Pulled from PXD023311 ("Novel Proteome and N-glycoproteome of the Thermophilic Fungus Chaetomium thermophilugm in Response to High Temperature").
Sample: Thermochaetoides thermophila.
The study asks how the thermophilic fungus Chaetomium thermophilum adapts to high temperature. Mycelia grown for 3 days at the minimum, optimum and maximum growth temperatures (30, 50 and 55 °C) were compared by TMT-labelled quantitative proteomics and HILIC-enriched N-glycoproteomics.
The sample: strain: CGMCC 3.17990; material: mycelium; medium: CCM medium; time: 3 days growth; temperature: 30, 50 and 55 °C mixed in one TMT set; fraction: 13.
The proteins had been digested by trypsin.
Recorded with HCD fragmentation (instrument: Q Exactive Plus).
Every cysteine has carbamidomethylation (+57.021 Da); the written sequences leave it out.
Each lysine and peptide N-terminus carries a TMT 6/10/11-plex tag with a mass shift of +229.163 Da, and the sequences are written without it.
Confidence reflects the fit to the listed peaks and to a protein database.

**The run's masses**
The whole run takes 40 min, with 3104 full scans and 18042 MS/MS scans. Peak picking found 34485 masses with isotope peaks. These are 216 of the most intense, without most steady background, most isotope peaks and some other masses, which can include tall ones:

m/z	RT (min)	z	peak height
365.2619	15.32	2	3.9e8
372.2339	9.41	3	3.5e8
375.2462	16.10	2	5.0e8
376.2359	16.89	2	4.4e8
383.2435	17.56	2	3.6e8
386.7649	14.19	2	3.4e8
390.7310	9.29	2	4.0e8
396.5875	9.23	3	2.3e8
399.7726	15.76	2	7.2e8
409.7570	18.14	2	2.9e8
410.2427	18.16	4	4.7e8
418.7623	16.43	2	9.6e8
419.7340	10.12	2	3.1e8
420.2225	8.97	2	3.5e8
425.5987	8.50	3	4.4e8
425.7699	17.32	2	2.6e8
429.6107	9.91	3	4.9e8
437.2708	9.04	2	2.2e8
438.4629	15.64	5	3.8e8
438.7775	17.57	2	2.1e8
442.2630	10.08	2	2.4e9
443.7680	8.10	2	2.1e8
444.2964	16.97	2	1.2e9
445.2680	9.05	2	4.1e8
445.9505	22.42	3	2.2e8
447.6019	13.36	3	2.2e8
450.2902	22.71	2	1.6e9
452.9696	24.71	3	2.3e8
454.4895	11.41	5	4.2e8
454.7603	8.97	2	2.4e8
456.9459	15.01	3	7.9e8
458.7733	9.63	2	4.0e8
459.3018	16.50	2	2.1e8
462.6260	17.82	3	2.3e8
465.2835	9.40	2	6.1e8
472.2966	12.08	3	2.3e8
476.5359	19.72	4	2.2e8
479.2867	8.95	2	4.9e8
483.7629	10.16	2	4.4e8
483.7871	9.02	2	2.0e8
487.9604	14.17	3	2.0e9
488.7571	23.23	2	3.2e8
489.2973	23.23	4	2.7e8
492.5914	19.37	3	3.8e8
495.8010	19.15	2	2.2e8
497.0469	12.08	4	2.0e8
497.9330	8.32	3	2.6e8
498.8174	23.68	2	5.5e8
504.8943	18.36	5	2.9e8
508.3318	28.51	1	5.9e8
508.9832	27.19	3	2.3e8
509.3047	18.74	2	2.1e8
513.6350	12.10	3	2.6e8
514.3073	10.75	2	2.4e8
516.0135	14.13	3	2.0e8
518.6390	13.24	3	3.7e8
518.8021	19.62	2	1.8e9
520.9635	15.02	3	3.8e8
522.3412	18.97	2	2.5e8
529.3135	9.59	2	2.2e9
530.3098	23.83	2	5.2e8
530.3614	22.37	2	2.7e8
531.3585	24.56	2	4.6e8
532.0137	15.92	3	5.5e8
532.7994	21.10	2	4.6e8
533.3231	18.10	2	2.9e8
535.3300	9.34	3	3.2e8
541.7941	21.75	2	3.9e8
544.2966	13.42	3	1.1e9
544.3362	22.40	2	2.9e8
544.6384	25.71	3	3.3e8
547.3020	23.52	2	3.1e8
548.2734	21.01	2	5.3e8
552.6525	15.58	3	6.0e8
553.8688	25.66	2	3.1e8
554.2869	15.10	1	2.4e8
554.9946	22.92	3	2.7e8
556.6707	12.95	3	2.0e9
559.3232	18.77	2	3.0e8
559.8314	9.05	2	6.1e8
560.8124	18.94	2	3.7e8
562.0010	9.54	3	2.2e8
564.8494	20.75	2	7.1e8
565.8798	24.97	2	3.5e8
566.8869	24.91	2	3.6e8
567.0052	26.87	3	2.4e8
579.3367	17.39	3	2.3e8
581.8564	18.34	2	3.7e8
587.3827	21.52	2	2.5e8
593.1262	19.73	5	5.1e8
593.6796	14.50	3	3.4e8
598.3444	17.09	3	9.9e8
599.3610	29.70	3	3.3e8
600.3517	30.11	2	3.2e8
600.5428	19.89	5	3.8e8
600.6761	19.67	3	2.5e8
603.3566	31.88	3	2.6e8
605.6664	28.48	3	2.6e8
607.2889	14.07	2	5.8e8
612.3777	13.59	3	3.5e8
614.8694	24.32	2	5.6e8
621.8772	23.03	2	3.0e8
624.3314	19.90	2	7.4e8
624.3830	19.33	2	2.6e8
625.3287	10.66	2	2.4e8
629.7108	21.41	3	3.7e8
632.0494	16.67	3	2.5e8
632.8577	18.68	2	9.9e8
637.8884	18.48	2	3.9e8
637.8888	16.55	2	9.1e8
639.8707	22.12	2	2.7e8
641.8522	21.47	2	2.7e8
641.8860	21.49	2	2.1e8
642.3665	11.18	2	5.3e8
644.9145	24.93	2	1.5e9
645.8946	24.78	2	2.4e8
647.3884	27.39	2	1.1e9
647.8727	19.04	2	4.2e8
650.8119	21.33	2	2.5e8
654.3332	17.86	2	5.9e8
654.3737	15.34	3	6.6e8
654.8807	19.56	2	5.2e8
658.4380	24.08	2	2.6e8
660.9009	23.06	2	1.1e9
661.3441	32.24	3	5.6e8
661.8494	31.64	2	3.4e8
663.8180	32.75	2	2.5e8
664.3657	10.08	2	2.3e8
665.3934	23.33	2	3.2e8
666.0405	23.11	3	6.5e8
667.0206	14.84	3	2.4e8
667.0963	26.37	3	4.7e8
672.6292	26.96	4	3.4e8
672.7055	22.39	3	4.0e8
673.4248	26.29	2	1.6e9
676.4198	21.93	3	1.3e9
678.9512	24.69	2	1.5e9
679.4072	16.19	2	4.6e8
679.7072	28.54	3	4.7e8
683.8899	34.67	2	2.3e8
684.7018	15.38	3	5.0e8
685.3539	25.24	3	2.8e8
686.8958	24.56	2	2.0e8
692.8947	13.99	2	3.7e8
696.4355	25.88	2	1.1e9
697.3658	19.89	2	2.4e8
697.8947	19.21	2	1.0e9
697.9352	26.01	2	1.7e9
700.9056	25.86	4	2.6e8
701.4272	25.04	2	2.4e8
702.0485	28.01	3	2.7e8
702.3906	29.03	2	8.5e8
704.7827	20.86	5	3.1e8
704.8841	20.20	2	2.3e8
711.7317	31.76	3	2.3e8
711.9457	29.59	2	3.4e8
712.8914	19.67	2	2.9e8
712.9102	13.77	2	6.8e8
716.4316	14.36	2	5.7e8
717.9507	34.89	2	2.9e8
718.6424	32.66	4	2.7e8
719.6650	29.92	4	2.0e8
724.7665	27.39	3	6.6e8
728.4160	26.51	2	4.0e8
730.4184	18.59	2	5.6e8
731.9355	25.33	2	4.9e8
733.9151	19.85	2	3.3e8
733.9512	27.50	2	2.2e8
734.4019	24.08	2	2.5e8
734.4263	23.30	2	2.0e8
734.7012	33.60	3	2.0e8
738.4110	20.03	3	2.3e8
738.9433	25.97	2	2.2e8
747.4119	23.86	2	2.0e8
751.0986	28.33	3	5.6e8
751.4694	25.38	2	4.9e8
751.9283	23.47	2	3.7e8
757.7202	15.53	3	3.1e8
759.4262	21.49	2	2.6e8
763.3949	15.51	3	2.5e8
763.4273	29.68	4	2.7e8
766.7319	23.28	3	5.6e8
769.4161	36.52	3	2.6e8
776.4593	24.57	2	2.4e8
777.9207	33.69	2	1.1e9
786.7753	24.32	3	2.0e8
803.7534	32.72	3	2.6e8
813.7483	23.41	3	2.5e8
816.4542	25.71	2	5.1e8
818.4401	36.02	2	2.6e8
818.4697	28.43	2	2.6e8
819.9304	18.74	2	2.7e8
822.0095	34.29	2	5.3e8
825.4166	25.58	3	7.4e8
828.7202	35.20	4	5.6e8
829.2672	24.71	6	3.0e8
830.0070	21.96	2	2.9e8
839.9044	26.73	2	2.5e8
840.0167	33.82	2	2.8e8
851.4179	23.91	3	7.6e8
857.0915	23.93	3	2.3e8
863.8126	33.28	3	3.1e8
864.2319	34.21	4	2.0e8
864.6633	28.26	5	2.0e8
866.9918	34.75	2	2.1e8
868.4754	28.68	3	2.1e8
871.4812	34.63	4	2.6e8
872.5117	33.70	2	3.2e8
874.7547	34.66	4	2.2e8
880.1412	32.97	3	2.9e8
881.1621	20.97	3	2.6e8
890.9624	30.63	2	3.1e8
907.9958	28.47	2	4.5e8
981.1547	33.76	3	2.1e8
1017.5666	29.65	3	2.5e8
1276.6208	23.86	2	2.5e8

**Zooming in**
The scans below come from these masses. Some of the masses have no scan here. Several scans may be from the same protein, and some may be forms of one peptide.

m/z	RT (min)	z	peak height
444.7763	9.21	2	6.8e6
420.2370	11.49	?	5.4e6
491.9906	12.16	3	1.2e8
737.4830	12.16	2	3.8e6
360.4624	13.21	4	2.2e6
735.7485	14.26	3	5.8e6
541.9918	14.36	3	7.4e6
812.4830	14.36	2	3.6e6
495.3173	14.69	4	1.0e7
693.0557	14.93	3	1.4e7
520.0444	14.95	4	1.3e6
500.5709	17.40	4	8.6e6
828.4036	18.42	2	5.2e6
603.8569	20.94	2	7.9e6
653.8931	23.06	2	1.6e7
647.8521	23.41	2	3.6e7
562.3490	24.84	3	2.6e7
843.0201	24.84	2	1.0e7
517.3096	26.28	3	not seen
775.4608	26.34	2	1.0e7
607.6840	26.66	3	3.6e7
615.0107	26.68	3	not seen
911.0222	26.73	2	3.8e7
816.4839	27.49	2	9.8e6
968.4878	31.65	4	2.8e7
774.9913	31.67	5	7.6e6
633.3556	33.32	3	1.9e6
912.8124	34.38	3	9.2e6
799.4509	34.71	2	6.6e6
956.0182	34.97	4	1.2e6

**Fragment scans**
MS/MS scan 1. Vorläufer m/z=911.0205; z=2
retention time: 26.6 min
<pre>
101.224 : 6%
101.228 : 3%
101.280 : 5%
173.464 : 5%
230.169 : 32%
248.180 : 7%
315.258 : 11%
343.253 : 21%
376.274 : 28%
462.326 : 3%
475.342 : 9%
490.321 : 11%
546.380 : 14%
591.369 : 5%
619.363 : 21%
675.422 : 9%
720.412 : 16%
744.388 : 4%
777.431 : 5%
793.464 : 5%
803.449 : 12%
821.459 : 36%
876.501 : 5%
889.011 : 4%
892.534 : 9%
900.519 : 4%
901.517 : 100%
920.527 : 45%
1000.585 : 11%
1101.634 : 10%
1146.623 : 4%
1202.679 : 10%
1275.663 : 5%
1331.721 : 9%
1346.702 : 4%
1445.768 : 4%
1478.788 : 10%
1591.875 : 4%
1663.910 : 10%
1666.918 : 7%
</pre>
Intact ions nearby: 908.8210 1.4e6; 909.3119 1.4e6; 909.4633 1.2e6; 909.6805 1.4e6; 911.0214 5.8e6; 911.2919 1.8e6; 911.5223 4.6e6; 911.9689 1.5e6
First choice: LFETTVPEEAVK 99%
Explained peaks:
376.274  y1 +K
475.342  y2 +V
546.380  y3 +A
675.422  y4 +E
901.517  y6 +PE
1000.585  y7 +V
1101.634  y8 +T
1202.679  y9 +T
1331.721  y10 +E
1478.788  y11 +F
343.253  b1 +L
490.321  b2 +F
619.363  b3 +E
720.412  b4 +T
821.459  b5 +T
920.527  b6 +V
1146.623  b8 +PE
1275.663  b9 +E
1346.702  b10 +A
1445.768  b11 +V
803.449  b5-H2O
315.258  a1
462.326  a2
591.369  a3
793.464  a5
892.534  a6
230.169  cleaved tag

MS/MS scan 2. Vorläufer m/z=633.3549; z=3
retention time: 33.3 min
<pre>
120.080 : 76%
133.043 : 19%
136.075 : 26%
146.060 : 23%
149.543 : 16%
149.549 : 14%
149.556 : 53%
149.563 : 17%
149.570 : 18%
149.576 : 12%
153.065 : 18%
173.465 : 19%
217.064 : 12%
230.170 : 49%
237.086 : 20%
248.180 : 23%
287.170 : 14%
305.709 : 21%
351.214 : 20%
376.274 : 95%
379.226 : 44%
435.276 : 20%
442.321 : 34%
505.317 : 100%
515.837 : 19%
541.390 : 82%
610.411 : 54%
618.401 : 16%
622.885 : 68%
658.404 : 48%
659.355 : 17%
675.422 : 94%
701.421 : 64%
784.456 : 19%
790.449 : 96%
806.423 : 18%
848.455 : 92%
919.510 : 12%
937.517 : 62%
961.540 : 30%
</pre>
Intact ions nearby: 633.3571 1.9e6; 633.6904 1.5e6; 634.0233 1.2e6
First choice: IVVCM(+15.99)IFDGLEK 99%
Explained peaks:
376.274  y1 +K
505.317  y2 +E
618.401  y3 +L
675.422  y4 +G
790.449  y5 +D
937.517  y6 +F
442.321  b2 +IV
541.390  b3 +V
701.421  b4 +C
848.455  b5 +M(+15.99)
961.540  b6 +I
919.510  y6-H2O
784.456  b5-CH4SO
120.080  immonium F
133.043  immonium C(cam)
230.170  cleaved tag

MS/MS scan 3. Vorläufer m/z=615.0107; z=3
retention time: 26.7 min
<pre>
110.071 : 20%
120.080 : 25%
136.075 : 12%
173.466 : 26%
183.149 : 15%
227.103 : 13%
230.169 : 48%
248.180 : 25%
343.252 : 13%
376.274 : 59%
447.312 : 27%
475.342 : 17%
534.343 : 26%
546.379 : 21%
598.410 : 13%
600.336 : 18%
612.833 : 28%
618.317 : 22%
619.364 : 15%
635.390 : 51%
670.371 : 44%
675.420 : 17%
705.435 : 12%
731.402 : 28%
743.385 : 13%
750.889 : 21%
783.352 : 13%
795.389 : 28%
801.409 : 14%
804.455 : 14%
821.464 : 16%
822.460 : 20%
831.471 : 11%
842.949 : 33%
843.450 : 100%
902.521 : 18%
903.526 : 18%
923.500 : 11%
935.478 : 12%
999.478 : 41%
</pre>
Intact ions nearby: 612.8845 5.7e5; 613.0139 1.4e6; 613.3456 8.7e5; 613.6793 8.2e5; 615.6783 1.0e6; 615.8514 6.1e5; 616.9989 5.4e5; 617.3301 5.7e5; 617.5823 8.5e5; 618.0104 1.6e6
Against scan 1, this peptide measures about 21.98 Da heavier. The peaks in common include scan 1's b1, b3, b5, y1, y2, y3 and y4. Shifted by that mass: that scan's y6 to 923.500.
First choice: LFETTVPEEAVK + a sodium ion in place of a proton (+21.982 Da) (site open) 90%
Explained peaks:
376.274  y1 +K
475.342  y2 +V
546.379  y3 +A
675.420  y4 +E
923.500  y6 +PE(+21.98)
612.833  y9^2 +TTV
750.889  y11^2 +FE
343.252  b1 +L
619.364  b3 +FE
821.464  b5 +TT
902.521  b6-H2O
120.080  immonium F
230.169  cleaved tag
903.526  b6-H2O M+1

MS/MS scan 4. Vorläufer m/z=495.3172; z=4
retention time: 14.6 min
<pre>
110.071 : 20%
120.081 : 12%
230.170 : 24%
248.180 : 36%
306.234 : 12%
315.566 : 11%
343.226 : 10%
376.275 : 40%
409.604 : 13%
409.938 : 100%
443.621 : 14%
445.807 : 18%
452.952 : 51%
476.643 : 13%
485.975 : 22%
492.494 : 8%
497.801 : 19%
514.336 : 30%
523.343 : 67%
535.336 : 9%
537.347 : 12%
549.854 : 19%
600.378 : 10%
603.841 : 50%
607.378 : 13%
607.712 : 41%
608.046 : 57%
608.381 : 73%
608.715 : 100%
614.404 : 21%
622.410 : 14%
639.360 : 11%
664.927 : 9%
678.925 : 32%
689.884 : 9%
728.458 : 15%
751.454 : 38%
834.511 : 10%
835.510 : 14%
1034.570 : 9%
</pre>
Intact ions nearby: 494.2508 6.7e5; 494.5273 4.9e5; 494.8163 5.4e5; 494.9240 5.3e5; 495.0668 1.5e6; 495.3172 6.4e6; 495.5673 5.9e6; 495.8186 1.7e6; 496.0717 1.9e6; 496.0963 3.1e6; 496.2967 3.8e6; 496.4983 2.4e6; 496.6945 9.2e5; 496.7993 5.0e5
First choice: KKPADEVFK 99%
Explained peaks:
376.275  y1 +K
523.343  y2 +F
622.410  y3 +V
751.454  y4 +E
1034.570  y7 +PAD
315.566  b2^3 +KK
614.404  b5^2 +PAD
409.938  b5^3
678.925  b6^2 +E
452.952  b6^3
728.458  b7^2 +V
485.975  b7^3
120.081  immonium F
230.170  cleaved tag

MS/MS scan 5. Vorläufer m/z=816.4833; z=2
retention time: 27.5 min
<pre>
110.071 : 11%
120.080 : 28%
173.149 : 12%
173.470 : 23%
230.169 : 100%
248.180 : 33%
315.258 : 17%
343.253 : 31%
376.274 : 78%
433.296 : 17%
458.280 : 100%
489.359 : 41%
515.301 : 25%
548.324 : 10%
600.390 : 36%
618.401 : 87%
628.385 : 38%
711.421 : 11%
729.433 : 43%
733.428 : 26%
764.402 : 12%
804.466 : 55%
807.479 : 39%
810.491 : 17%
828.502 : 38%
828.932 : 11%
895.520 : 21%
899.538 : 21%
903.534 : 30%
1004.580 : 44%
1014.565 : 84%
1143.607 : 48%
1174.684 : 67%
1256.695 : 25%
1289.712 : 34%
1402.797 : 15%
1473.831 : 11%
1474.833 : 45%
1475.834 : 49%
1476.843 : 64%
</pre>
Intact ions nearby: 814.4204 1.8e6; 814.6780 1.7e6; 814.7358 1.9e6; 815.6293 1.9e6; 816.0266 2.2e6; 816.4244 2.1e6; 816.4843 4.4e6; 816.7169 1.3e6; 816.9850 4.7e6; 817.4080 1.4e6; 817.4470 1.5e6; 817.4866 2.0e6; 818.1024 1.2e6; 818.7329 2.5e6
First choice: LDGILRAAGCK 60%
Explained peaks:
376.274  y1 +K
1004.580  y7
1174.684  y9 +GI
1289.712  y10 +D
343.253  b1 +L
458.280  b2 +D
515.301  b3 +G
628.385  b4 +I
1256.695  b10
315.258  a1
600.390  a4
807.479  parent-H2O^2
230.169  cleaved tag

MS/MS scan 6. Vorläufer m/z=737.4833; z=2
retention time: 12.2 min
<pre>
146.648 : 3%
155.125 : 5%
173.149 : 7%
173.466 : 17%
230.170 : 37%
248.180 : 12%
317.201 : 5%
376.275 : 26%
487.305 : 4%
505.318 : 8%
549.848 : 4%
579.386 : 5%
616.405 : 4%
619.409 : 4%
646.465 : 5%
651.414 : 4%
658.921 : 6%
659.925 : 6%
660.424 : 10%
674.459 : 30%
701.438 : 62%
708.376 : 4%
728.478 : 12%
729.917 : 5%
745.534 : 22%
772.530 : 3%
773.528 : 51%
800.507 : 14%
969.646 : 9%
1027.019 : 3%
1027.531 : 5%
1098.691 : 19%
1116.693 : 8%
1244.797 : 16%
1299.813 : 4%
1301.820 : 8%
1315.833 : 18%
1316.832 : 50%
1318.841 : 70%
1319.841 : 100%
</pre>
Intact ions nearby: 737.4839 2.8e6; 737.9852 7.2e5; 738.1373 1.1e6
First choice: SKVPVEK 98%
Explained peaks:
376.275  y1 +K
505.318  y2 +E
701.438  y4 +PV
800.507  y5 +V
579.386  y6^2 +K
317.201  b1 +S
674.459  b2 +K
773.528  b3 +V
969.646  b5 +PV
1098.691  b6 +E
549.848  b6^2
487.305  y2-H2O
646.465  a2
745.534  a3
728.478  parent-H2O^2
230.170  cleaved tag

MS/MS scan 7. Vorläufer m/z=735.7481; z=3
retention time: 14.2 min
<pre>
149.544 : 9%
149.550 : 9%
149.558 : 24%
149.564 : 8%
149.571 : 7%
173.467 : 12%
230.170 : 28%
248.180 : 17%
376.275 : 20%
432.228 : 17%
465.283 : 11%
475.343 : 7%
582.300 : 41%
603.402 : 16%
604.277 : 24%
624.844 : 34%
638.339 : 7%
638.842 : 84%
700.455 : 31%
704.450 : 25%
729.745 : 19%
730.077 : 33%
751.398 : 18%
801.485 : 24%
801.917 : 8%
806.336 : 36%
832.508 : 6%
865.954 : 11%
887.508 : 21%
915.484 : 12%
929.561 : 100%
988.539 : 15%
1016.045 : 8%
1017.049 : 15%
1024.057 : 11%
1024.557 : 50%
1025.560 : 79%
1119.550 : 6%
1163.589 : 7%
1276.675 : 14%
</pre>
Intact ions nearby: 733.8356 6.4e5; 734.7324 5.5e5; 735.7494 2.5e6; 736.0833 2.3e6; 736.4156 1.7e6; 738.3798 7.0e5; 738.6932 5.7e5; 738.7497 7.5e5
First choice: SDGDSDKIPQTGAVK 99%
Explained peaks:
376.275  y1 +K
475.343  y2 +V
603.402  y4 +GA
704.450  y5 +T
832.508  y6 +Q
929.561  y7 +P
465.283  y7^2
700.455  y9^2 +KI
801.485  y11^2 +SD
887.508  y13^2 +GD
432.228  b2 +SD
604.277  b4 +GD
806.336  b6 +SD
1163.589  b7 +K
582.300  b7^2
1276.675  b8 +I
638.842  b8^2
751.398  b10^2 +PQ
801.917  b11^2 +T
865.954  b13^2 +GA
915.484  b14^2 +V
729.745  parent-H2O^3
730.077  parent-NH3^3
230.170  cleaved tag

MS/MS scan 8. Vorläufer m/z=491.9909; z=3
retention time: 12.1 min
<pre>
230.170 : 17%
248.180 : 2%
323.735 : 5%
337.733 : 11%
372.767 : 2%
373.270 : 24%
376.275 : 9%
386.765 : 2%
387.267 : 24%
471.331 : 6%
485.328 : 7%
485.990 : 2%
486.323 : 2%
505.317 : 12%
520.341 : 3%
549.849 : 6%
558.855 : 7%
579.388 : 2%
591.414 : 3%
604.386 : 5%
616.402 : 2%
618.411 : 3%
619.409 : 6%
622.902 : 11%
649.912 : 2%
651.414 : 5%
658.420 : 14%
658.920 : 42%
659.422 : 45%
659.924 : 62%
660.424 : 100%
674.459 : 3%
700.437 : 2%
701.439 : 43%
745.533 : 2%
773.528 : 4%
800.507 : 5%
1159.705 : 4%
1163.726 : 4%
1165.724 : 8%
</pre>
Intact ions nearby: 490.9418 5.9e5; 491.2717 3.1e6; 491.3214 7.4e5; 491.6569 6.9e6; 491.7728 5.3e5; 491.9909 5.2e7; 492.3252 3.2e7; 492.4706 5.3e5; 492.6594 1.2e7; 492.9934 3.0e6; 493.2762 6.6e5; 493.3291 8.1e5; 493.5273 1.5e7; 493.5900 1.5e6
The same neutral mass as scan 6, in a different charge state and at about the same time. Recurring here: scan 6's b2, b3, b6^2, y1, y2, y4, y5 and y6^2.
First choice: SKVPVEK 99%
Explained peaks:
376.275  y1 +K
505.317  y2 +E
604.386  y3 +V
701.439  y4 +P
800.507  y5 +V
579.388  y6^2 +K
674.459  b2 +SK
337.733  b2^2
773.528  b3 +V
387.267  b3^2
485.328  b5^2 +PV
549.849  b6^2 +E
745.533  a3
485.990  parent-H2O^3
230.170  cleaved tag
486.323  parent-H2O^3 M+1

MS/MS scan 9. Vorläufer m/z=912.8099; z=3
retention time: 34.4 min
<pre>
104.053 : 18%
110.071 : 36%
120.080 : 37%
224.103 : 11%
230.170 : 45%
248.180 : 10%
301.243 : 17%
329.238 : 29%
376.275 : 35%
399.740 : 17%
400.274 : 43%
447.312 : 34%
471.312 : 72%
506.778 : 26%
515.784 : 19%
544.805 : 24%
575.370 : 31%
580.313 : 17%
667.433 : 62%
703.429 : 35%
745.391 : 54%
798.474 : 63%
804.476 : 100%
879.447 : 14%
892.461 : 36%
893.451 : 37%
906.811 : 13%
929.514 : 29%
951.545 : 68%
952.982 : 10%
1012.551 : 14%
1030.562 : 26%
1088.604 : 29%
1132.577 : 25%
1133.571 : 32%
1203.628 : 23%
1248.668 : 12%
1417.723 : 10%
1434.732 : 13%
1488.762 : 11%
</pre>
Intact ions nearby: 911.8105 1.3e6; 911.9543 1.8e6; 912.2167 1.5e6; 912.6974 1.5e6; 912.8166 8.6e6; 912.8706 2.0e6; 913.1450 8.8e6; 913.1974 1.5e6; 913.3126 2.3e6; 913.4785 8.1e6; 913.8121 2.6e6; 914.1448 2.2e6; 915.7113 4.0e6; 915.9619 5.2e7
First choice: VAAPVMMTFAADVDHFTQQAK 99%
Explained peaks:
376.275  y1 +K
447.312  y2 +A
575.370  y3 +Q
703.429  y4 +Q
804.476  y5 +T
951.545  y6 +F
1088.604  y7 +H
544.805  y7^2
1203.628  y8 +D
1417.723  y10 +DV
1488.762  y11 +A
1133.571  y18^2
329.238  b1 +V
400.274  b2 +A
471.312  b3 +A
667.433  b5 +PV
798.474  b6 +M
929.514  b7 +M
1030.562  b8 +T
1248.668  b10 +FA
1434.732  b12 +AD
893.451  b15^2 +VDH
1012.551  b8-H2O
301.243  a1
906.811  parent-H2O^3
104.053  immonium M
110.071  immonium H
120.080  immonium F
230.170  cleaved tag

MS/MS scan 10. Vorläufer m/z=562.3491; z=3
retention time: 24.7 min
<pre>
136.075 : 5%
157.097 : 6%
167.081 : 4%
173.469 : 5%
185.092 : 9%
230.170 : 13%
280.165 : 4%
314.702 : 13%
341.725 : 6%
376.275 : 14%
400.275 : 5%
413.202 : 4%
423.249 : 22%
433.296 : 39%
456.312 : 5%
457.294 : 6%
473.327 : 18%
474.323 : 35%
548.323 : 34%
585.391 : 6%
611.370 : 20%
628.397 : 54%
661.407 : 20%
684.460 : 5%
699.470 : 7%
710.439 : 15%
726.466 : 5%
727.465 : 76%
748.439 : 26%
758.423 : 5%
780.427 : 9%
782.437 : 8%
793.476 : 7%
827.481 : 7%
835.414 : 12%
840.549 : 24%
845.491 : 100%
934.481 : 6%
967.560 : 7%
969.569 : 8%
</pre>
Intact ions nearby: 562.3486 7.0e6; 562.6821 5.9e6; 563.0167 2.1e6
First choice: LQ(+0.98)RVLPDVTGK 65% / LQ(+0.98)RVLDPVTGK 10%
Two adjacent residues could be the other way round.
Explained peaks under the best match:
376.275  y1 +K
433.296  y2 +G
748.439  y5 +DVT
845.491  y6 +P
423.249  y6^2
628.397  b3 +LQ(+0.98)R
314.702  b3^2
727.465  b4 +V
840.549  b5 +L
827.481  y6-H2O
611.370  b3-NH3
710.439  b4-NH3
699.470  a4
413.202  int. PDVT
230.170  cleaved tag

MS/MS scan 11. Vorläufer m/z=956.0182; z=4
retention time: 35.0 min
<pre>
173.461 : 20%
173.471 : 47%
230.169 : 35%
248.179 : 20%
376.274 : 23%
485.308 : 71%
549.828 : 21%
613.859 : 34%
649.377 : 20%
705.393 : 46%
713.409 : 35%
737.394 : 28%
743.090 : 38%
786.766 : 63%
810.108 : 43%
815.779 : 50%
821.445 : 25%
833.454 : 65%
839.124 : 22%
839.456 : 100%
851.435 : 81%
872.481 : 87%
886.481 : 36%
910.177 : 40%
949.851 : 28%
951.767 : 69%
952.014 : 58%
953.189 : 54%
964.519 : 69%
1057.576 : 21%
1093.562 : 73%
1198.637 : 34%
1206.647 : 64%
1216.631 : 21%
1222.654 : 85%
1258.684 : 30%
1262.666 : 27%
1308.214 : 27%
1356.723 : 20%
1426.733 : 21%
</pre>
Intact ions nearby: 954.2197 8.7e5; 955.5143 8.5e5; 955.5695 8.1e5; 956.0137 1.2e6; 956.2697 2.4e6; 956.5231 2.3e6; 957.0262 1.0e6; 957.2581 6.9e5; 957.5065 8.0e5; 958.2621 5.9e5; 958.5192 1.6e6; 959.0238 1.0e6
First choice: GKPIDEQAQSEKDLMSAVLELNSYLAGAR 99%
Explained peaks:
737.394  y7
851.435  y8 +N
964.519  y9 +L
1093.562  y10 +E
1206.647  y11 +L
1198.637  y20^2
1262.666  y21^2 +Q
1426.733  y24^2 +EQA
485.308  b5^2
549.828  b6^2 +E
613.859  b7^2 +Q
649.377  b8^2 +A
713.409  b9^2 +Q
821.445  b11^2 +SE
705.393  b13^3 +KD
743.090  b14^3 +L
786.766  b15^3 +M
815.779  b16^3 +S
1258.684  b17^2 +A
839.456  b17^3
1308.214  b18^2 +V
872.481  b18^3
910.177  b19^3 +L
953.189  b20^3 +E
951.767  parent-NH3^4
230.169  cleaved tag
952.014  parent-NH3^4 M+1

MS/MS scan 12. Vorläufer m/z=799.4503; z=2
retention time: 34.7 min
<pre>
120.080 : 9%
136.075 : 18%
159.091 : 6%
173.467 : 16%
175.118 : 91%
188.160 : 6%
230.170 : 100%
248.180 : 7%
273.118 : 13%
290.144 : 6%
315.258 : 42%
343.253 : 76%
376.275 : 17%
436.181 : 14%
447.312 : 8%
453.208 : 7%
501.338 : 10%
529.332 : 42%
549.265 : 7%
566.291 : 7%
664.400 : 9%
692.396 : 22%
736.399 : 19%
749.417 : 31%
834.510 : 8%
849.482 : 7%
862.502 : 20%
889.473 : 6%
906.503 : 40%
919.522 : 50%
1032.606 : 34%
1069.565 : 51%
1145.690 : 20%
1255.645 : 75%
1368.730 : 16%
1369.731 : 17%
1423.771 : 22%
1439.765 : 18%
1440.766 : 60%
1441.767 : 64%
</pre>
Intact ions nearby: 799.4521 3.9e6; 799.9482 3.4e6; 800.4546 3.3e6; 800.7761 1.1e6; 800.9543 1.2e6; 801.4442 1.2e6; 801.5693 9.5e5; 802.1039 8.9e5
First choice: LWYGIGILYDR 99%
Explained peaks:
175.118  y1 +R
290.144  y2 +D
453.208  y3 +Y
566.291  y4 +L
736.399  y6 +GI
849.482  y7 +I
906.503  y8 +G
1069.565  y9 +Y
1255.645  y10 +W
343.253  b1 +L
529.332  b2 +W
692.396  b3 +Y
749.417  b4 +G
862.502  b5 +I
919.522  b6 +G
1032.606  b7 +I
1145.690  b8 +L
1423.771  b10 +YD
273.118  y2-NH3
436.181  y3-NH3
549.265  y4-NH3
889.473  y8-NH3
315.258  a1
501.338  a2
664.400  a3
834.510  a5
136.075  immonium Y
159.091  immonium W
230.170  cleaved tag

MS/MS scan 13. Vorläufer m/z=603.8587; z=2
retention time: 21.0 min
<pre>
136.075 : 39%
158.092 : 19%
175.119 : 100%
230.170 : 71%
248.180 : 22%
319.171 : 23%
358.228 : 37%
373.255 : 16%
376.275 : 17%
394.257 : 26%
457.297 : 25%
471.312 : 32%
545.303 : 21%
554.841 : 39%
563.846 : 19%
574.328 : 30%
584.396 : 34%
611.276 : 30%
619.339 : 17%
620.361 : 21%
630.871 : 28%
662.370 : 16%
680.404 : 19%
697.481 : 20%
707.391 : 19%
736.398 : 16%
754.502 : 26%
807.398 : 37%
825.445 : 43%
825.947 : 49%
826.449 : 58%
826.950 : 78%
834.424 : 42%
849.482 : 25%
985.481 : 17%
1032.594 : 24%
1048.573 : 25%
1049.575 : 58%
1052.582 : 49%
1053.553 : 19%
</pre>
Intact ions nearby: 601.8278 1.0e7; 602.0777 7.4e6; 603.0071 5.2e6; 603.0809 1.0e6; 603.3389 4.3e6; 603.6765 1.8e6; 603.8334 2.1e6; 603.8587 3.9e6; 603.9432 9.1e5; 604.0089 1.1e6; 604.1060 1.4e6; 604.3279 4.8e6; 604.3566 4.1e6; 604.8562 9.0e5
First choice: QIILGYDR 90%
Explained peaks:
175.119  y1 +R
736.398  y6
849.482  y7 +I
358.228  b1 +Q
471.312  b2 +I
584.396  b3 +I
697.481  b4 +L
754.502  b5 +G
1032.594  b7 +YD
158.092  y1-NH3
136.075  immonium Y
230.170  cleaved tag

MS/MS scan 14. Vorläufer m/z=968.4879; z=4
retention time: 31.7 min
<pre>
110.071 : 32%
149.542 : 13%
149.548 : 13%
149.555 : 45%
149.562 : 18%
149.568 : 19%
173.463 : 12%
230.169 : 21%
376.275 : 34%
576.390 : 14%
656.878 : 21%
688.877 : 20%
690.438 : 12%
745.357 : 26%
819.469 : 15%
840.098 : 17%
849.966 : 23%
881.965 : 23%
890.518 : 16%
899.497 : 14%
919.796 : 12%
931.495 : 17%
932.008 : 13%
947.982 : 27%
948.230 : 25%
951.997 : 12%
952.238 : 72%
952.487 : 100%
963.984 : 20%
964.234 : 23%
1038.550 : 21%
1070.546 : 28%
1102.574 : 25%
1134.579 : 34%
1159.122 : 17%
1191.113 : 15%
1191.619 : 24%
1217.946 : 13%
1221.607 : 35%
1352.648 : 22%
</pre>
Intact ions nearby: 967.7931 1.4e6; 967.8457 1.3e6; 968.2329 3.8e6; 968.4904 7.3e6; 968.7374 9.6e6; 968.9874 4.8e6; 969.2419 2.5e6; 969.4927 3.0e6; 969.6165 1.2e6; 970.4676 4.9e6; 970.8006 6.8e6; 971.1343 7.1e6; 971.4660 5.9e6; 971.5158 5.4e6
First choice: M(+15.99)EDGLIKDGLTDVYDQIHMGNCAENTVK at M+1 90%
Explained peaks:
376.275  y1 +K
576.390  y3 +TV
690.438  y4 +N
819.469  y5 +E
890.518  y6 +A
1221.607  y9 +GNC
1352.648  y10 +M
745.357  y11^2 +H
688.877  b8^2
881.965  b12^2
931.495  b13^2 +V
1070.546  b15^2 +YD
1134.579  b16^2 +Q
1191.113  b17^2 +I
840.098  b18^3 +H
952.238  parent-CH4SO^4
963.984  parent-NH3^4
110.071  immonium H
230.169  cleaved tag
952.487  parent-CH4SO^4 M+1
964.234  parent-NH3^4 M+1
1191.619  b17^2 M+1

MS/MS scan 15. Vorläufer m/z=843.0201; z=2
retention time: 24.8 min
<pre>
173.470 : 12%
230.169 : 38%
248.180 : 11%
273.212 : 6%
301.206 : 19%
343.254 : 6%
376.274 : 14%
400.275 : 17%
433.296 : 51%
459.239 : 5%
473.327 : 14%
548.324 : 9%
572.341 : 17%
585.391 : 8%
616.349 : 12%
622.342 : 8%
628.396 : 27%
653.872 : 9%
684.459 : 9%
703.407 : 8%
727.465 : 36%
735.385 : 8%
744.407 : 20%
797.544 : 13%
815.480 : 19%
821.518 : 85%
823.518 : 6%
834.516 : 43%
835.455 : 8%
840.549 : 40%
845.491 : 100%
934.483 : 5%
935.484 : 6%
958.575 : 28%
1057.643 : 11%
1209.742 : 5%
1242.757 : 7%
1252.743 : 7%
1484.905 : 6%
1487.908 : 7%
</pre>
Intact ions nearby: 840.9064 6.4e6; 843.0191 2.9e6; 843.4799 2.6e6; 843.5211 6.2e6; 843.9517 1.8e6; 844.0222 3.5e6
First choice: LQ(+0.98)RVLDPVTGK 70% / LQR(+0.98)VLDPVTGK 20% / LQ(+0.98)RVLPDVTGK 5%
Explained peaks under the best match:
376.274  y1 +K
433.296  y2 +G
845.491  y6
958.575  y7 +L
1057.643  y8 +V
343.254  b1 +L
628.396  b3 +Q(+0.98)R
727.465  b4 +V
840.549  b5 +L
1252.743  b9
823.518  b5-NH3
230.169  cleaved tag

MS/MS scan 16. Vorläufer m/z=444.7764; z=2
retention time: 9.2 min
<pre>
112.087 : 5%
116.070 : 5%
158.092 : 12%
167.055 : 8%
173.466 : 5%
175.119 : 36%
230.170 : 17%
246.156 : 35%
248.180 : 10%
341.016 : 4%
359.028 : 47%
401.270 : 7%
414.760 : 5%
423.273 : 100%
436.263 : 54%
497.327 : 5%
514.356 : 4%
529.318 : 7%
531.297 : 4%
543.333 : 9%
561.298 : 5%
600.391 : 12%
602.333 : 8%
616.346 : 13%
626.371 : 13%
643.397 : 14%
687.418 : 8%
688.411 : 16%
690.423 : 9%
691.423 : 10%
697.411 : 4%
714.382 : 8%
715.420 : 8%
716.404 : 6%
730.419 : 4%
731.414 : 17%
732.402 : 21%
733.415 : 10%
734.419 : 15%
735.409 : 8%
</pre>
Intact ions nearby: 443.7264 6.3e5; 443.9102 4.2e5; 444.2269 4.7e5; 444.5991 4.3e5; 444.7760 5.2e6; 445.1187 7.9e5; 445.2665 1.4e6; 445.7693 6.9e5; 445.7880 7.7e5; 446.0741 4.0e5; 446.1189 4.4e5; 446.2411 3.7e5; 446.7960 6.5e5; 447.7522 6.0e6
First choice: ASAGVVR 30%
Explained peaks:
175.119  y1 +R
158.092  y1-NH3
436.263  parent-NH3^2
112.087  immonium R-NH3
230.170  cleaved tag

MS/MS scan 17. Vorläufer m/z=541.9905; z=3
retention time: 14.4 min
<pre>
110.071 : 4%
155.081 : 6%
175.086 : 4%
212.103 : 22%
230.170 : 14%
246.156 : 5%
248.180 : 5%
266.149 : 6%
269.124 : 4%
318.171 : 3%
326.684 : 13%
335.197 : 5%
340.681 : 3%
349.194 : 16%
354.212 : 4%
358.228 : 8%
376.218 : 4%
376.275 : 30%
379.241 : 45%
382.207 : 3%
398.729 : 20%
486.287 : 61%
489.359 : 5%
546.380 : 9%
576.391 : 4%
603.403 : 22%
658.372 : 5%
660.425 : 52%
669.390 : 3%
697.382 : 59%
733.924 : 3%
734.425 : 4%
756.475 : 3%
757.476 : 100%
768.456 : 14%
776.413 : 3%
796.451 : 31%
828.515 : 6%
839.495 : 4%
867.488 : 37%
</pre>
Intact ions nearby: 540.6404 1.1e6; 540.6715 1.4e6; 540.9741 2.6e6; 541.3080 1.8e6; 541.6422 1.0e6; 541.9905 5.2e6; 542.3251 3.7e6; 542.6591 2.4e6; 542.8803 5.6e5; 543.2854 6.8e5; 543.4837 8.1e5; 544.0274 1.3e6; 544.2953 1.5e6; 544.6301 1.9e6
First choice: QQPNVAPGGGLK 99%
Explained peaks:
376.275  y1 +K
489.359  y2 +L
546.380  y3 +G
603.403  y4 +G
660.425  y5 +G
757.476  y6 +P
379.241  y6^2
828.515  y7 +A
358.228  b1 +Q
486.287  b2 +Q
697.382  b4 +PN
796.451  b5 +V
867.488  b6 +A
669.390  a4
768.456  a5
839.495  a6
155.081  int. PG
212.103  int. PN
269.124  int. PGGG
382.207  int. PNVA
230.170  cleaved tag

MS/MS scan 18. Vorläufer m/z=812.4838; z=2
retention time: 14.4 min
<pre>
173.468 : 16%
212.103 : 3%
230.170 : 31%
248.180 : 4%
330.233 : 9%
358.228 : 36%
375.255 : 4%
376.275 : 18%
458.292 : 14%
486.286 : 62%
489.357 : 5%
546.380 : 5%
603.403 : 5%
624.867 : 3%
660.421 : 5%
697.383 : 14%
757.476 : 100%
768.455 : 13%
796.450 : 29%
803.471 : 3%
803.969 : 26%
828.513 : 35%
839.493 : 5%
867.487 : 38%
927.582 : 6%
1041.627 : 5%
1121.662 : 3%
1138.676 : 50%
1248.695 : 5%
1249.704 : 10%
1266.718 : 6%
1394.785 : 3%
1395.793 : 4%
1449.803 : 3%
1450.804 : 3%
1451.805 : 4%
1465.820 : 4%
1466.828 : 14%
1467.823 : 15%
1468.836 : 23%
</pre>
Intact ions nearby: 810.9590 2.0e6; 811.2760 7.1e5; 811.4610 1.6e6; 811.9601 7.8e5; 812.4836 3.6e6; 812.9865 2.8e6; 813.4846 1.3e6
Same neutral mass as scan 17, in a different charge state and at about the same time. Recurring here: that scan's b6, y1, y2, y3, y4, y5, y6 and y7.
First choice: QQPNVAPGGGLK 99%
Explained peaks:
376.275  y1 +K
489.357  y2 +L
546.380  y3 +G
603.403  y4 +G
660.421  y5 +G
757.476  y6 +P
828.513  y7 +A
927.582  y8 +V
1041.627  y9 +N
1138.676  y10 +P
358.228  b1 +Q
486.286  b2 +Q
697.383  b4 +PN
796.450  b5 +V
867.487  b6 +A
1248.695  b11
1249.704  y11-NH3
330.233  a1
458.292  a2
768.455  a5
839.493  a6
803.471  parent-H2O^2
803.969  parent-NH3^2
212.103  int. PN
230.170  cleaved tag

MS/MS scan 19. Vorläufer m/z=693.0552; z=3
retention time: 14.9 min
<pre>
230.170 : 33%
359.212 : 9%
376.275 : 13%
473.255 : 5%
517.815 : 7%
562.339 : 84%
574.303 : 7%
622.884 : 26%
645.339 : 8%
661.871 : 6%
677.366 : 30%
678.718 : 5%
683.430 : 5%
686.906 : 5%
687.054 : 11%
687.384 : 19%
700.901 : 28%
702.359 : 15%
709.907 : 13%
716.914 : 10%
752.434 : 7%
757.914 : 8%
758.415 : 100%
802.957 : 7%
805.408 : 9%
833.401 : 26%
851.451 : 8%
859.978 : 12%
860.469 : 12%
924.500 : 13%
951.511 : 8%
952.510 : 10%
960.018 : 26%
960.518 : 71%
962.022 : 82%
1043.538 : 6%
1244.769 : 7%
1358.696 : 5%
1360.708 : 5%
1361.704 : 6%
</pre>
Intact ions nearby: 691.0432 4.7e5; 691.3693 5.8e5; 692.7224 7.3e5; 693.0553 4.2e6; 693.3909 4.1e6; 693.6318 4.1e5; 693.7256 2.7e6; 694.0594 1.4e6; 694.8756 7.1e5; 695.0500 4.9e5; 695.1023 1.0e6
First choice: ENTAGMPLKN(+0.98)GEK 99%
Explained peaks:
376.275  y1 +K
562.339  y3 +GE
677.366  y4 +N(+0.98)
517.815  y5^2 +K
1244.769  y7 +PL
622.884  y7^2
716.914  y9^2 +GM
752.434  y10^2 +A
802.957  y11^2 +T
859.978  y12^2 +N
359.212  b1 +E
473.255  b2 +N
574.303  b3 +T
645.339  b4 +A
702.359  b5 +G
833.401  b6 +M
1043.538  b8 +PL
700.901  b9^2 +K
758.415  b10^2 +N(+0.98)
851.451  b12^2 +GE
805.408  a6
687.054  parent-H2O^3
687.384  parent-NH3^3
683.430  int. PLKN(+0.98)
230.170  cleaved tag

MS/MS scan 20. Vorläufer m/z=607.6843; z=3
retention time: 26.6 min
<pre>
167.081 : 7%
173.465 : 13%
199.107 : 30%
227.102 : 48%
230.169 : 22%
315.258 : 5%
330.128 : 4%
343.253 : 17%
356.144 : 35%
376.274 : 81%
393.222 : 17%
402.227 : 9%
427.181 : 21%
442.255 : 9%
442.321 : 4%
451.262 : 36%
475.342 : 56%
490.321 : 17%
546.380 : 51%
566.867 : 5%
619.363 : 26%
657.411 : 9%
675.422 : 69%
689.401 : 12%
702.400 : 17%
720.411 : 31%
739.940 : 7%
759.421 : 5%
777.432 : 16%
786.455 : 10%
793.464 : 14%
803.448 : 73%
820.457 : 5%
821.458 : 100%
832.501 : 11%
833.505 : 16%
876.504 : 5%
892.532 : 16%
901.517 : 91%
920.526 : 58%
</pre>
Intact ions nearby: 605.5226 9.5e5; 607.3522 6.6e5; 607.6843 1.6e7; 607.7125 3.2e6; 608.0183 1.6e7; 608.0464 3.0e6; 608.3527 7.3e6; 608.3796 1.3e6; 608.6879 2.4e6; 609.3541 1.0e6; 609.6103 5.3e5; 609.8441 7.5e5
Same neutral mass as scan 1, in a different charge state and at about the same time. Recurring here: that scan's b4, b5, b6, y1, y2, y3, y4 and y6.
First choice: LFETTVPEEAVK 99%
Explained peaks:
376.274  y1 +K
475.342  y2 +V
546.380  y3 +A
675.422  y4 +E
901.517  y6 +PE
451.262  y6^2
343.253  b1 +L
490.321  b2 +F
619.363  b3 +E
720.411  b4 +T
821.458  b5 +T
920.526  b6 +V
657.411  y4-H2O
786.455  y5-H2O
442.255  y6-H2O^2
702.400  b4-H2O
803.448  b5-H2O
315.258  a1
793.464  a5
892.532  a6
199.107  int. PE-CO
227.102  int. PE
330.128  int. EEA
356.144  int. PEE
427.181  int. PEEA
230.169  cleaved tag

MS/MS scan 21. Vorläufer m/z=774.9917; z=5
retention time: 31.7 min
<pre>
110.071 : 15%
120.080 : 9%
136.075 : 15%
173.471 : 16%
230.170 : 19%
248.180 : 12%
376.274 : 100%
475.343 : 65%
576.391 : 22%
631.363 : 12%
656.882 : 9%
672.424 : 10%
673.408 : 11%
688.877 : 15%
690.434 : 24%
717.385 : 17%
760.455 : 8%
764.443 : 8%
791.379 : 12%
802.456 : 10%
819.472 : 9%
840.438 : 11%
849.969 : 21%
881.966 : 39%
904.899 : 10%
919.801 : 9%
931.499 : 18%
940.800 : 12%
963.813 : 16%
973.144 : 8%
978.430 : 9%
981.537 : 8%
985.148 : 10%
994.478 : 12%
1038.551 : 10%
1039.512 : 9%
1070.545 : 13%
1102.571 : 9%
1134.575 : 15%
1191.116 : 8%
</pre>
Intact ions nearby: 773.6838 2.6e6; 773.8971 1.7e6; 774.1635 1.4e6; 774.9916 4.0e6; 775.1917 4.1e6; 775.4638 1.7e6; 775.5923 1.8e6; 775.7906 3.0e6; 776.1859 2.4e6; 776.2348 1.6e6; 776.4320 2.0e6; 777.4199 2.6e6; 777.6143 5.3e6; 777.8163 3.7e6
First choice: M(+15.99)EDGLIKDGLTDVYDQIHMGNCAENTVK at M+1 98%
Explained peaks:
376.274  y1 +K
475.343  y2 +V
576.391  y3 +T
690.434  y4 +N
819.472  y5 +E
791.379  b5
631.363  b7^2 +IK
688.877  b8^2 +D
717.385  b9^2 +G
881.966  b12^2 +LTD
931.499  b13^2 +V
1070.545  b15^2 +YD
1134.575  b16^2 +Q
1191.116  b17^2 +I
940.800  b21^3
672.424  y4-H2O
673.408  y4-NH3
802.456  y5-NH3
110.071  immonium H
136.075  immonium Y
230.170  cleaved tag

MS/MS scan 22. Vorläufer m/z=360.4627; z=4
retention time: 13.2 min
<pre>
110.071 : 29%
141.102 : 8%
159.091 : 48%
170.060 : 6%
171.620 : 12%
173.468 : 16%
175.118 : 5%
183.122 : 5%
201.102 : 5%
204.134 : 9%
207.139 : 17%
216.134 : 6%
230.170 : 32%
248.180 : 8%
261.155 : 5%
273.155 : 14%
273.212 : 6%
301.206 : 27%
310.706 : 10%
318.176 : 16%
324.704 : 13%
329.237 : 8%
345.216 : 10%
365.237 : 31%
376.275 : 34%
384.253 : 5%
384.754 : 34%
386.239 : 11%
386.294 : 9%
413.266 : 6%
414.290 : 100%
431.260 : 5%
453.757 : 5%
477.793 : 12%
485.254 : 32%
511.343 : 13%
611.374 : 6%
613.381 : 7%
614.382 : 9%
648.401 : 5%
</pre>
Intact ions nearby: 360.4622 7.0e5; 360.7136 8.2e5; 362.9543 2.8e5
First choice: unidentified

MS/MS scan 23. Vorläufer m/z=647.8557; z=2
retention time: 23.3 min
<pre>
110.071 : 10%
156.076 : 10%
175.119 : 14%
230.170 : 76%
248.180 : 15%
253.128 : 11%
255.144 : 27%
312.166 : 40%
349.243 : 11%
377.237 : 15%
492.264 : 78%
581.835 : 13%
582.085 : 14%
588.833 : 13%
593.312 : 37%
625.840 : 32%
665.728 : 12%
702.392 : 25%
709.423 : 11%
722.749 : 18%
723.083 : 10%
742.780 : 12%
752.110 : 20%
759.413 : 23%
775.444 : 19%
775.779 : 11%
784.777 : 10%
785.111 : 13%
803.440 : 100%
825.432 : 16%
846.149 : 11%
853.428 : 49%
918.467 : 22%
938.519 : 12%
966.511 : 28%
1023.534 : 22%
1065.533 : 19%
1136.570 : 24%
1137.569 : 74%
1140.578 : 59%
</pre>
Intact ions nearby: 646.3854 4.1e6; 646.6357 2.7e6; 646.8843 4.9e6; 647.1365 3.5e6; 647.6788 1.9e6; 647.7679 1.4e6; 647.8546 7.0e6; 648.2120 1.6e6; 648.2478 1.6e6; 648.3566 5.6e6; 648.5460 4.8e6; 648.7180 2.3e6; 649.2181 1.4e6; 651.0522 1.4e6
First choice: FDTPYLGPR 90%
Explained peaks:
175.119  y1 +R
702.392  y6
803.440  y7 +T
918.467  y8 +D
377.237  b1 +F
492.264  b2 +D
593.312  b3 +T
853.428  b5 +PY
966.511  b6 +L
1023.534  b7 +G
255.144  y2-NH3
312.166  y3-NH3
349.243  a1
825.432  a5
938.519  a6
230.170  cleaved tag

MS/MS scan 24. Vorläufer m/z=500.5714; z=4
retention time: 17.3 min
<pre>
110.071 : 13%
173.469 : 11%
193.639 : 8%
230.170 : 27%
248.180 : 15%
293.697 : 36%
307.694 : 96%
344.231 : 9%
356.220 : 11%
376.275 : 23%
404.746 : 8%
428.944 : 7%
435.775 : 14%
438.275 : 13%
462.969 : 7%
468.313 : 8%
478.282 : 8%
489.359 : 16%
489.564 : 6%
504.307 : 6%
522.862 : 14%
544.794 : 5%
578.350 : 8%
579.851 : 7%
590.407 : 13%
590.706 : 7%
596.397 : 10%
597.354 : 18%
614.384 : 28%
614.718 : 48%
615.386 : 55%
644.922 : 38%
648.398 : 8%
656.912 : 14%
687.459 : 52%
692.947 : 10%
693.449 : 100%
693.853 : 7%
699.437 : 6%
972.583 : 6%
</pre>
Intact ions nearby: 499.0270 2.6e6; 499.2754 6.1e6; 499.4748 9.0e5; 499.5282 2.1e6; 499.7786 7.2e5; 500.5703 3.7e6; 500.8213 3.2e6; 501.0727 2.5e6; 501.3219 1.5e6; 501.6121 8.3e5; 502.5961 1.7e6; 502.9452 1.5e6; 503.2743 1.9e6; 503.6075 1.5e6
First choice: RVEPPFKPTIK 99%
Explained peaks:
376.275  y1 +K
489.359  y2 +I
590.407  y3 +T
687.459  y4 +P
344.231  y4^2
522.862  y5^2 +K
596.397  y6^2 +F
644.922  y7^2 +P
693.449  y8^2 +P
193.639  b1^2 +R
614.384  b3 +VE
307.694  b3^2
356.220  b4^2 +P
404.746  b5^2 +P
478.282  b6^2 +F
656.912  b7^2 +K
438.275  b7^3
504.307  b9^3 +PT
468.313  b2-NH3
597.354  b3-NH3
648.398  b7-NH3^2
699.437  int. PPFK
230.170  cleaved tag

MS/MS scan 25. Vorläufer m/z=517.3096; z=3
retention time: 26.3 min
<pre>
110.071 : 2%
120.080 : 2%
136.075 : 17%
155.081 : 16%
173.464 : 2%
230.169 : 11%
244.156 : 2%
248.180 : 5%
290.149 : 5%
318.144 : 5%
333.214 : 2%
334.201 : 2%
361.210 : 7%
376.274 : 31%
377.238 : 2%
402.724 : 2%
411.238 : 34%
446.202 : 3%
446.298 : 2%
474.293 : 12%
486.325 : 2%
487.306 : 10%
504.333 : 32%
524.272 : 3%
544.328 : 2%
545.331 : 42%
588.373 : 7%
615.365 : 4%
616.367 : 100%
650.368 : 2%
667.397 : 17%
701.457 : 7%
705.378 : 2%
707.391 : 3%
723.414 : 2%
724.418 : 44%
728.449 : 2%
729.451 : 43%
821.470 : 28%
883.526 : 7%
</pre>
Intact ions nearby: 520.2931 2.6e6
First choice: MLAALPGYQK 99%
Explained peaks:
376.274  y1 +K
504.333  y2 +Q
667.397  y3 +Y
334.201  y3^2
724.418  y4 +G
821.470  y5 +P
411.238  y5^2
361.210  b1 +M
474.293  b2 +L
545.331  b3 +A
616.367  b4 +A
729.451  b5 +L
883.526  b7 +PG
486.325  y2-H2O
487.306  y2-NH3
244.156  y2-NH3^2
650.368  y3-NH3
707.391  y4-NH3
402.724  y5-NH3^2
333.214  a1
446.298  a2
588.373  a4
701.457  a5
155.081  int. PG
318.144  int. PGY
446.202  int. PGYQ
136.075  immonium Y
230.169  cleaved tag

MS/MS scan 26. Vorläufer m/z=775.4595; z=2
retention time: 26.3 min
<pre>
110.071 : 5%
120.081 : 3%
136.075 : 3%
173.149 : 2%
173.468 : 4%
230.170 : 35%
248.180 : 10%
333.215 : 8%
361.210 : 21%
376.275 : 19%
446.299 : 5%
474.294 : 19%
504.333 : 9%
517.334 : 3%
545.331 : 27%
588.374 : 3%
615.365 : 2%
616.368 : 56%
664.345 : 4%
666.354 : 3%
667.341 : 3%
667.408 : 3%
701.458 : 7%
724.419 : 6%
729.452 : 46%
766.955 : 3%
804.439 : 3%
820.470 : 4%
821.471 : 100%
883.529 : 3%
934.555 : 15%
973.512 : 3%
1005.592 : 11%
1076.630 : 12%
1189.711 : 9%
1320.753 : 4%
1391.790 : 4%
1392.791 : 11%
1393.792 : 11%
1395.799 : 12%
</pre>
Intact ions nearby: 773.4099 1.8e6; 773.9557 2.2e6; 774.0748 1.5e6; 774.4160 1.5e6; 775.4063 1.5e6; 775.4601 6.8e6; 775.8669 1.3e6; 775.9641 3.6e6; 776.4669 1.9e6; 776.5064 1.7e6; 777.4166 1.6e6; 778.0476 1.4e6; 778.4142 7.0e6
The same neutral mass as scan 25, in a different charge state and at about the same time. Recurring here: scan 25's b3, b4, b5, b7, y1, y2, y4 and y5.
First choice: MLAALPGYQK 99%
Explained peaks:
376.275  y1 +K
504.333  y2 +Q
724.419  y4 +GY
821.471  y5 +P
934.555  y6 +L
1005.592  y7 +A
1076.630  y8 +A
1189.711  y9 +L
361.210  b1 +M
474.294  b2 +L
545.331  b3 +A
616.368  b4 +A
729.452  b5 +L
883.529  b7 +PG
804.439  y5-NH3
333.215  a1
446.299  a2
517.334  a3
588.374  a4
701.458  a5
766.955  parent-NH3^2
136.075  immonium Y
230.170  cleaved tag

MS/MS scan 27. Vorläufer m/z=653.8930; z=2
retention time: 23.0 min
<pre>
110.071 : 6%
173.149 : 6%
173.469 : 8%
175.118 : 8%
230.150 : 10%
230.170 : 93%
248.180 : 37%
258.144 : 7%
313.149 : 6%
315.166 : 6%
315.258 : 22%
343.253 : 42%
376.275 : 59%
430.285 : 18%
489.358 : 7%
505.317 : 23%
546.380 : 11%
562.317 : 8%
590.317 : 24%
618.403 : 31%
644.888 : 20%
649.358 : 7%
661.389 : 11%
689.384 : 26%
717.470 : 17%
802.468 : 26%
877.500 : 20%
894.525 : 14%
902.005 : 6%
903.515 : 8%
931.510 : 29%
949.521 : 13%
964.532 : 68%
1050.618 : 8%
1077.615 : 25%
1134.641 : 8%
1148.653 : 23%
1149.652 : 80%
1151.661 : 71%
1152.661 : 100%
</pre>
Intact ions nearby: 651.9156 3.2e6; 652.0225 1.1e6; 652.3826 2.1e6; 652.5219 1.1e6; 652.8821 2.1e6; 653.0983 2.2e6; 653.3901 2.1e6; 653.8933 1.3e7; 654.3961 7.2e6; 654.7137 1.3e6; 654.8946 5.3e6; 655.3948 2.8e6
First choice: LSCVLEK 99%
Explained peaks:
376.275  y1 +K
505.317  y2 +E
618.403  y3 +L
717.470  y4 +V
877.500  y5 +C
964.532  y6 +S
343.253  b1 +L
430.285  b2 +S
590.317  b3 +C
689.384  b4 +V
802.468  b5 +L
931.510  b6 +E
315.258  a1
562.317  a3
661.389  a4
903.515  a6
644.888  parent-H2O^2
230.170  cleaved tag

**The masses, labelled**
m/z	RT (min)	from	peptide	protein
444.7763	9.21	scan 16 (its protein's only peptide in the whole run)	ASAGVVR (only a guess)	D-lactate dehydrogenase (cytochrome) (G0SHU4), if the peptide is right (rests on one peptide)
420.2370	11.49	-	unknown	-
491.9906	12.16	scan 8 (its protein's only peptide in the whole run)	SKVPVEK	acetyl-CoA C-acetyltransferase (G0S665) (rests on one peptide)
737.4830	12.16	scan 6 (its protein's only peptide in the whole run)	SKVPVEK	acetyl-CoA C-acetyltransferase (G0S665) (rests on one peptide)
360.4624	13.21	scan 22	unknown	-
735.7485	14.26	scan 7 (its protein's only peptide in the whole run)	SDGDSDKIPQTGAVK	Choline kinase-like protein (G0S1N1) (rests on one peptide)
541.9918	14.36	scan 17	QQPNVAPGGGLK	Chitin synthase (G0SDG1)
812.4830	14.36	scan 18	QQPNVAPGGGLK	Chitin synthase (G0SDG1)
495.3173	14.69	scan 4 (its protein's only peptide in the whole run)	KKPADEVFK	Calcium-transporting ATPase (G0SAN4) (rests on one peptide)
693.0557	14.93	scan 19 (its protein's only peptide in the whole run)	ENTAGMPLKN(+0.98)GEK	RRM domain-containing protein (G0S622) (rests on one peptide)
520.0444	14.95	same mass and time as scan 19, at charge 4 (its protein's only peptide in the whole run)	ENTAGMPLKN(+0.98)GEK	RRM domain-containing protein (G0S622) (rests on one peptide)
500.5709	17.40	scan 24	RVEPPFKPTIK	Protein kinase C-like (G0S7P8)
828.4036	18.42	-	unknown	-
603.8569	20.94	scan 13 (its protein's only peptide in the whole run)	QIILGYDR	Putative phosphatidylinositol transporter protein (G0SHD5) (rests on one peptide)
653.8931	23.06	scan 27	LSCVLEK	Translocase of outer membrane 40 kDa subunit (G0S7S2)
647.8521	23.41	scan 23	FDTPYLGPR	Protein kinase C-like (G0S7P8)
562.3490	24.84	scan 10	LQ(+0.98)RVLPDVTGK (uncertain)	-
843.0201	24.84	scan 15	LQ(+0.98)RVLDPVTGK (site uncertain)	CNH domain-containing protein (G0RY05)
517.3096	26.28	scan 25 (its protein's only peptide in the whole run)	MLAALPGYQK	t-SNARE coiled-coil homology domain-containing protein (G0SAW9) (rests on one peptide)
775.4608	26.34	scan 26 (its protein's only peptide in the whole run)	MLAALPGYQK	t-SNARE coiled-coil homology domain-containing protein (G0SAW9) (rests on one peptide)
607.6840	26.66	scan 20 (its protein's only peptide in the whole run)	LFETTVPEEAVK	Ornithine carbamoyltransferase, mitochondrial (G0S045) (rests on one peptide)
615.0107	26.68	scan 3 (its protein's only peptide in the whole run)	LFETTVPEEAVK with a sodium ion in place of a proton (+21.982 Da) (unlocalised)	Ornithine carbamoyltransferase, mitochondrial (G0S045) (rests on one peptide)
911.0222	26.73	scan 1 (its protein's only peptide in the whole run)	LFETTVPEEAVK	Ornithine carbamoyltransferase, mitochondrial (G0S045) (rests on one peptide)
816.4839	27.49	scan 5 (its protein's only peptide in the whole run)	LDGILRAAGCK (uncertain)	Midasin (G0SHE6), if the peptide is right (rests on one peptide)
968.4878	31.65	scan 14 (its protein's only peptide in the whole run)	M(+15.99)EDGLIKDGLTDVYDQIHMGNCAENTVK at M+1	acetyl-CoA C-acetyltransferase (G0S665) (rests on one peptide)
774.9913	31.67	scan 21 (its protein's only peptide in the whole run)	M(+15.99)EDGLIKDGLTDVYDQIHMGNCAENTVK at M+1	acetyl-CoA C-acetyltransferase (G0S665) (rests on one peptide)
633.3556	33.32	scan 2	IVVCM(+15.99)IFDGLEK	Chitin synthase (G0SDG1)
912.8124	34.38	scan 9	VAAPVMMTFAADVDHFTQQAK	Translocase of outer membrane 40 kDa subunit (G0S7S2)
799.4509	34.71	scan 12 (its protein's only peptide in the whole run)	LWYGIGILYDR	Uncharacterized protein (G0RXW2) (rests on one peptide)
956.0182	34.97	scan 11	GKPIDEQAQSEKDLMSAVLELNSYLAGAR	CNH domain-containing protein (G0RY05)

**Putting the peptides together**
- Scans 2, 17 and 18: 2 peptides of Chitin synthase (CTHT_0051660, G0SDG1, Chaetomium thermophilum). These scans cover residues 116-127 and 251-262 of its 904 residues.
- Scans 6, 8, 14 and 21: 2 peptides of acetyl-CoA C-acetyltransferase (CTHT_0034340, G0S665, Chaetomium thermophilum). These scans cover residues 73-79 and 171-198 of its 428 residues.
- Scans 9 and 27: 2 peptides of Translocase of outer membrane 40 kDa subunit (CTHT_0028620, G0S7S2, Chaetomium thermophilum). These scans cover residues 294-300 and 302-322 of its 347 residues.
- Scans 11 and 15: 2 peptides of CNH domain-containing protein (CTHT_0004950, G0RY05, Chaetomium thermophilum). These scans cover residues 557-585 and 588-598 of its 999 residues.
- Scans 23 and 24: 2 peptides of Protein kinase C-like (CTHT_0037100, G0S7P8, Chaetomium thermophilum). These scans cover residues 133-141 and 1092-1102 of its 1147 residues.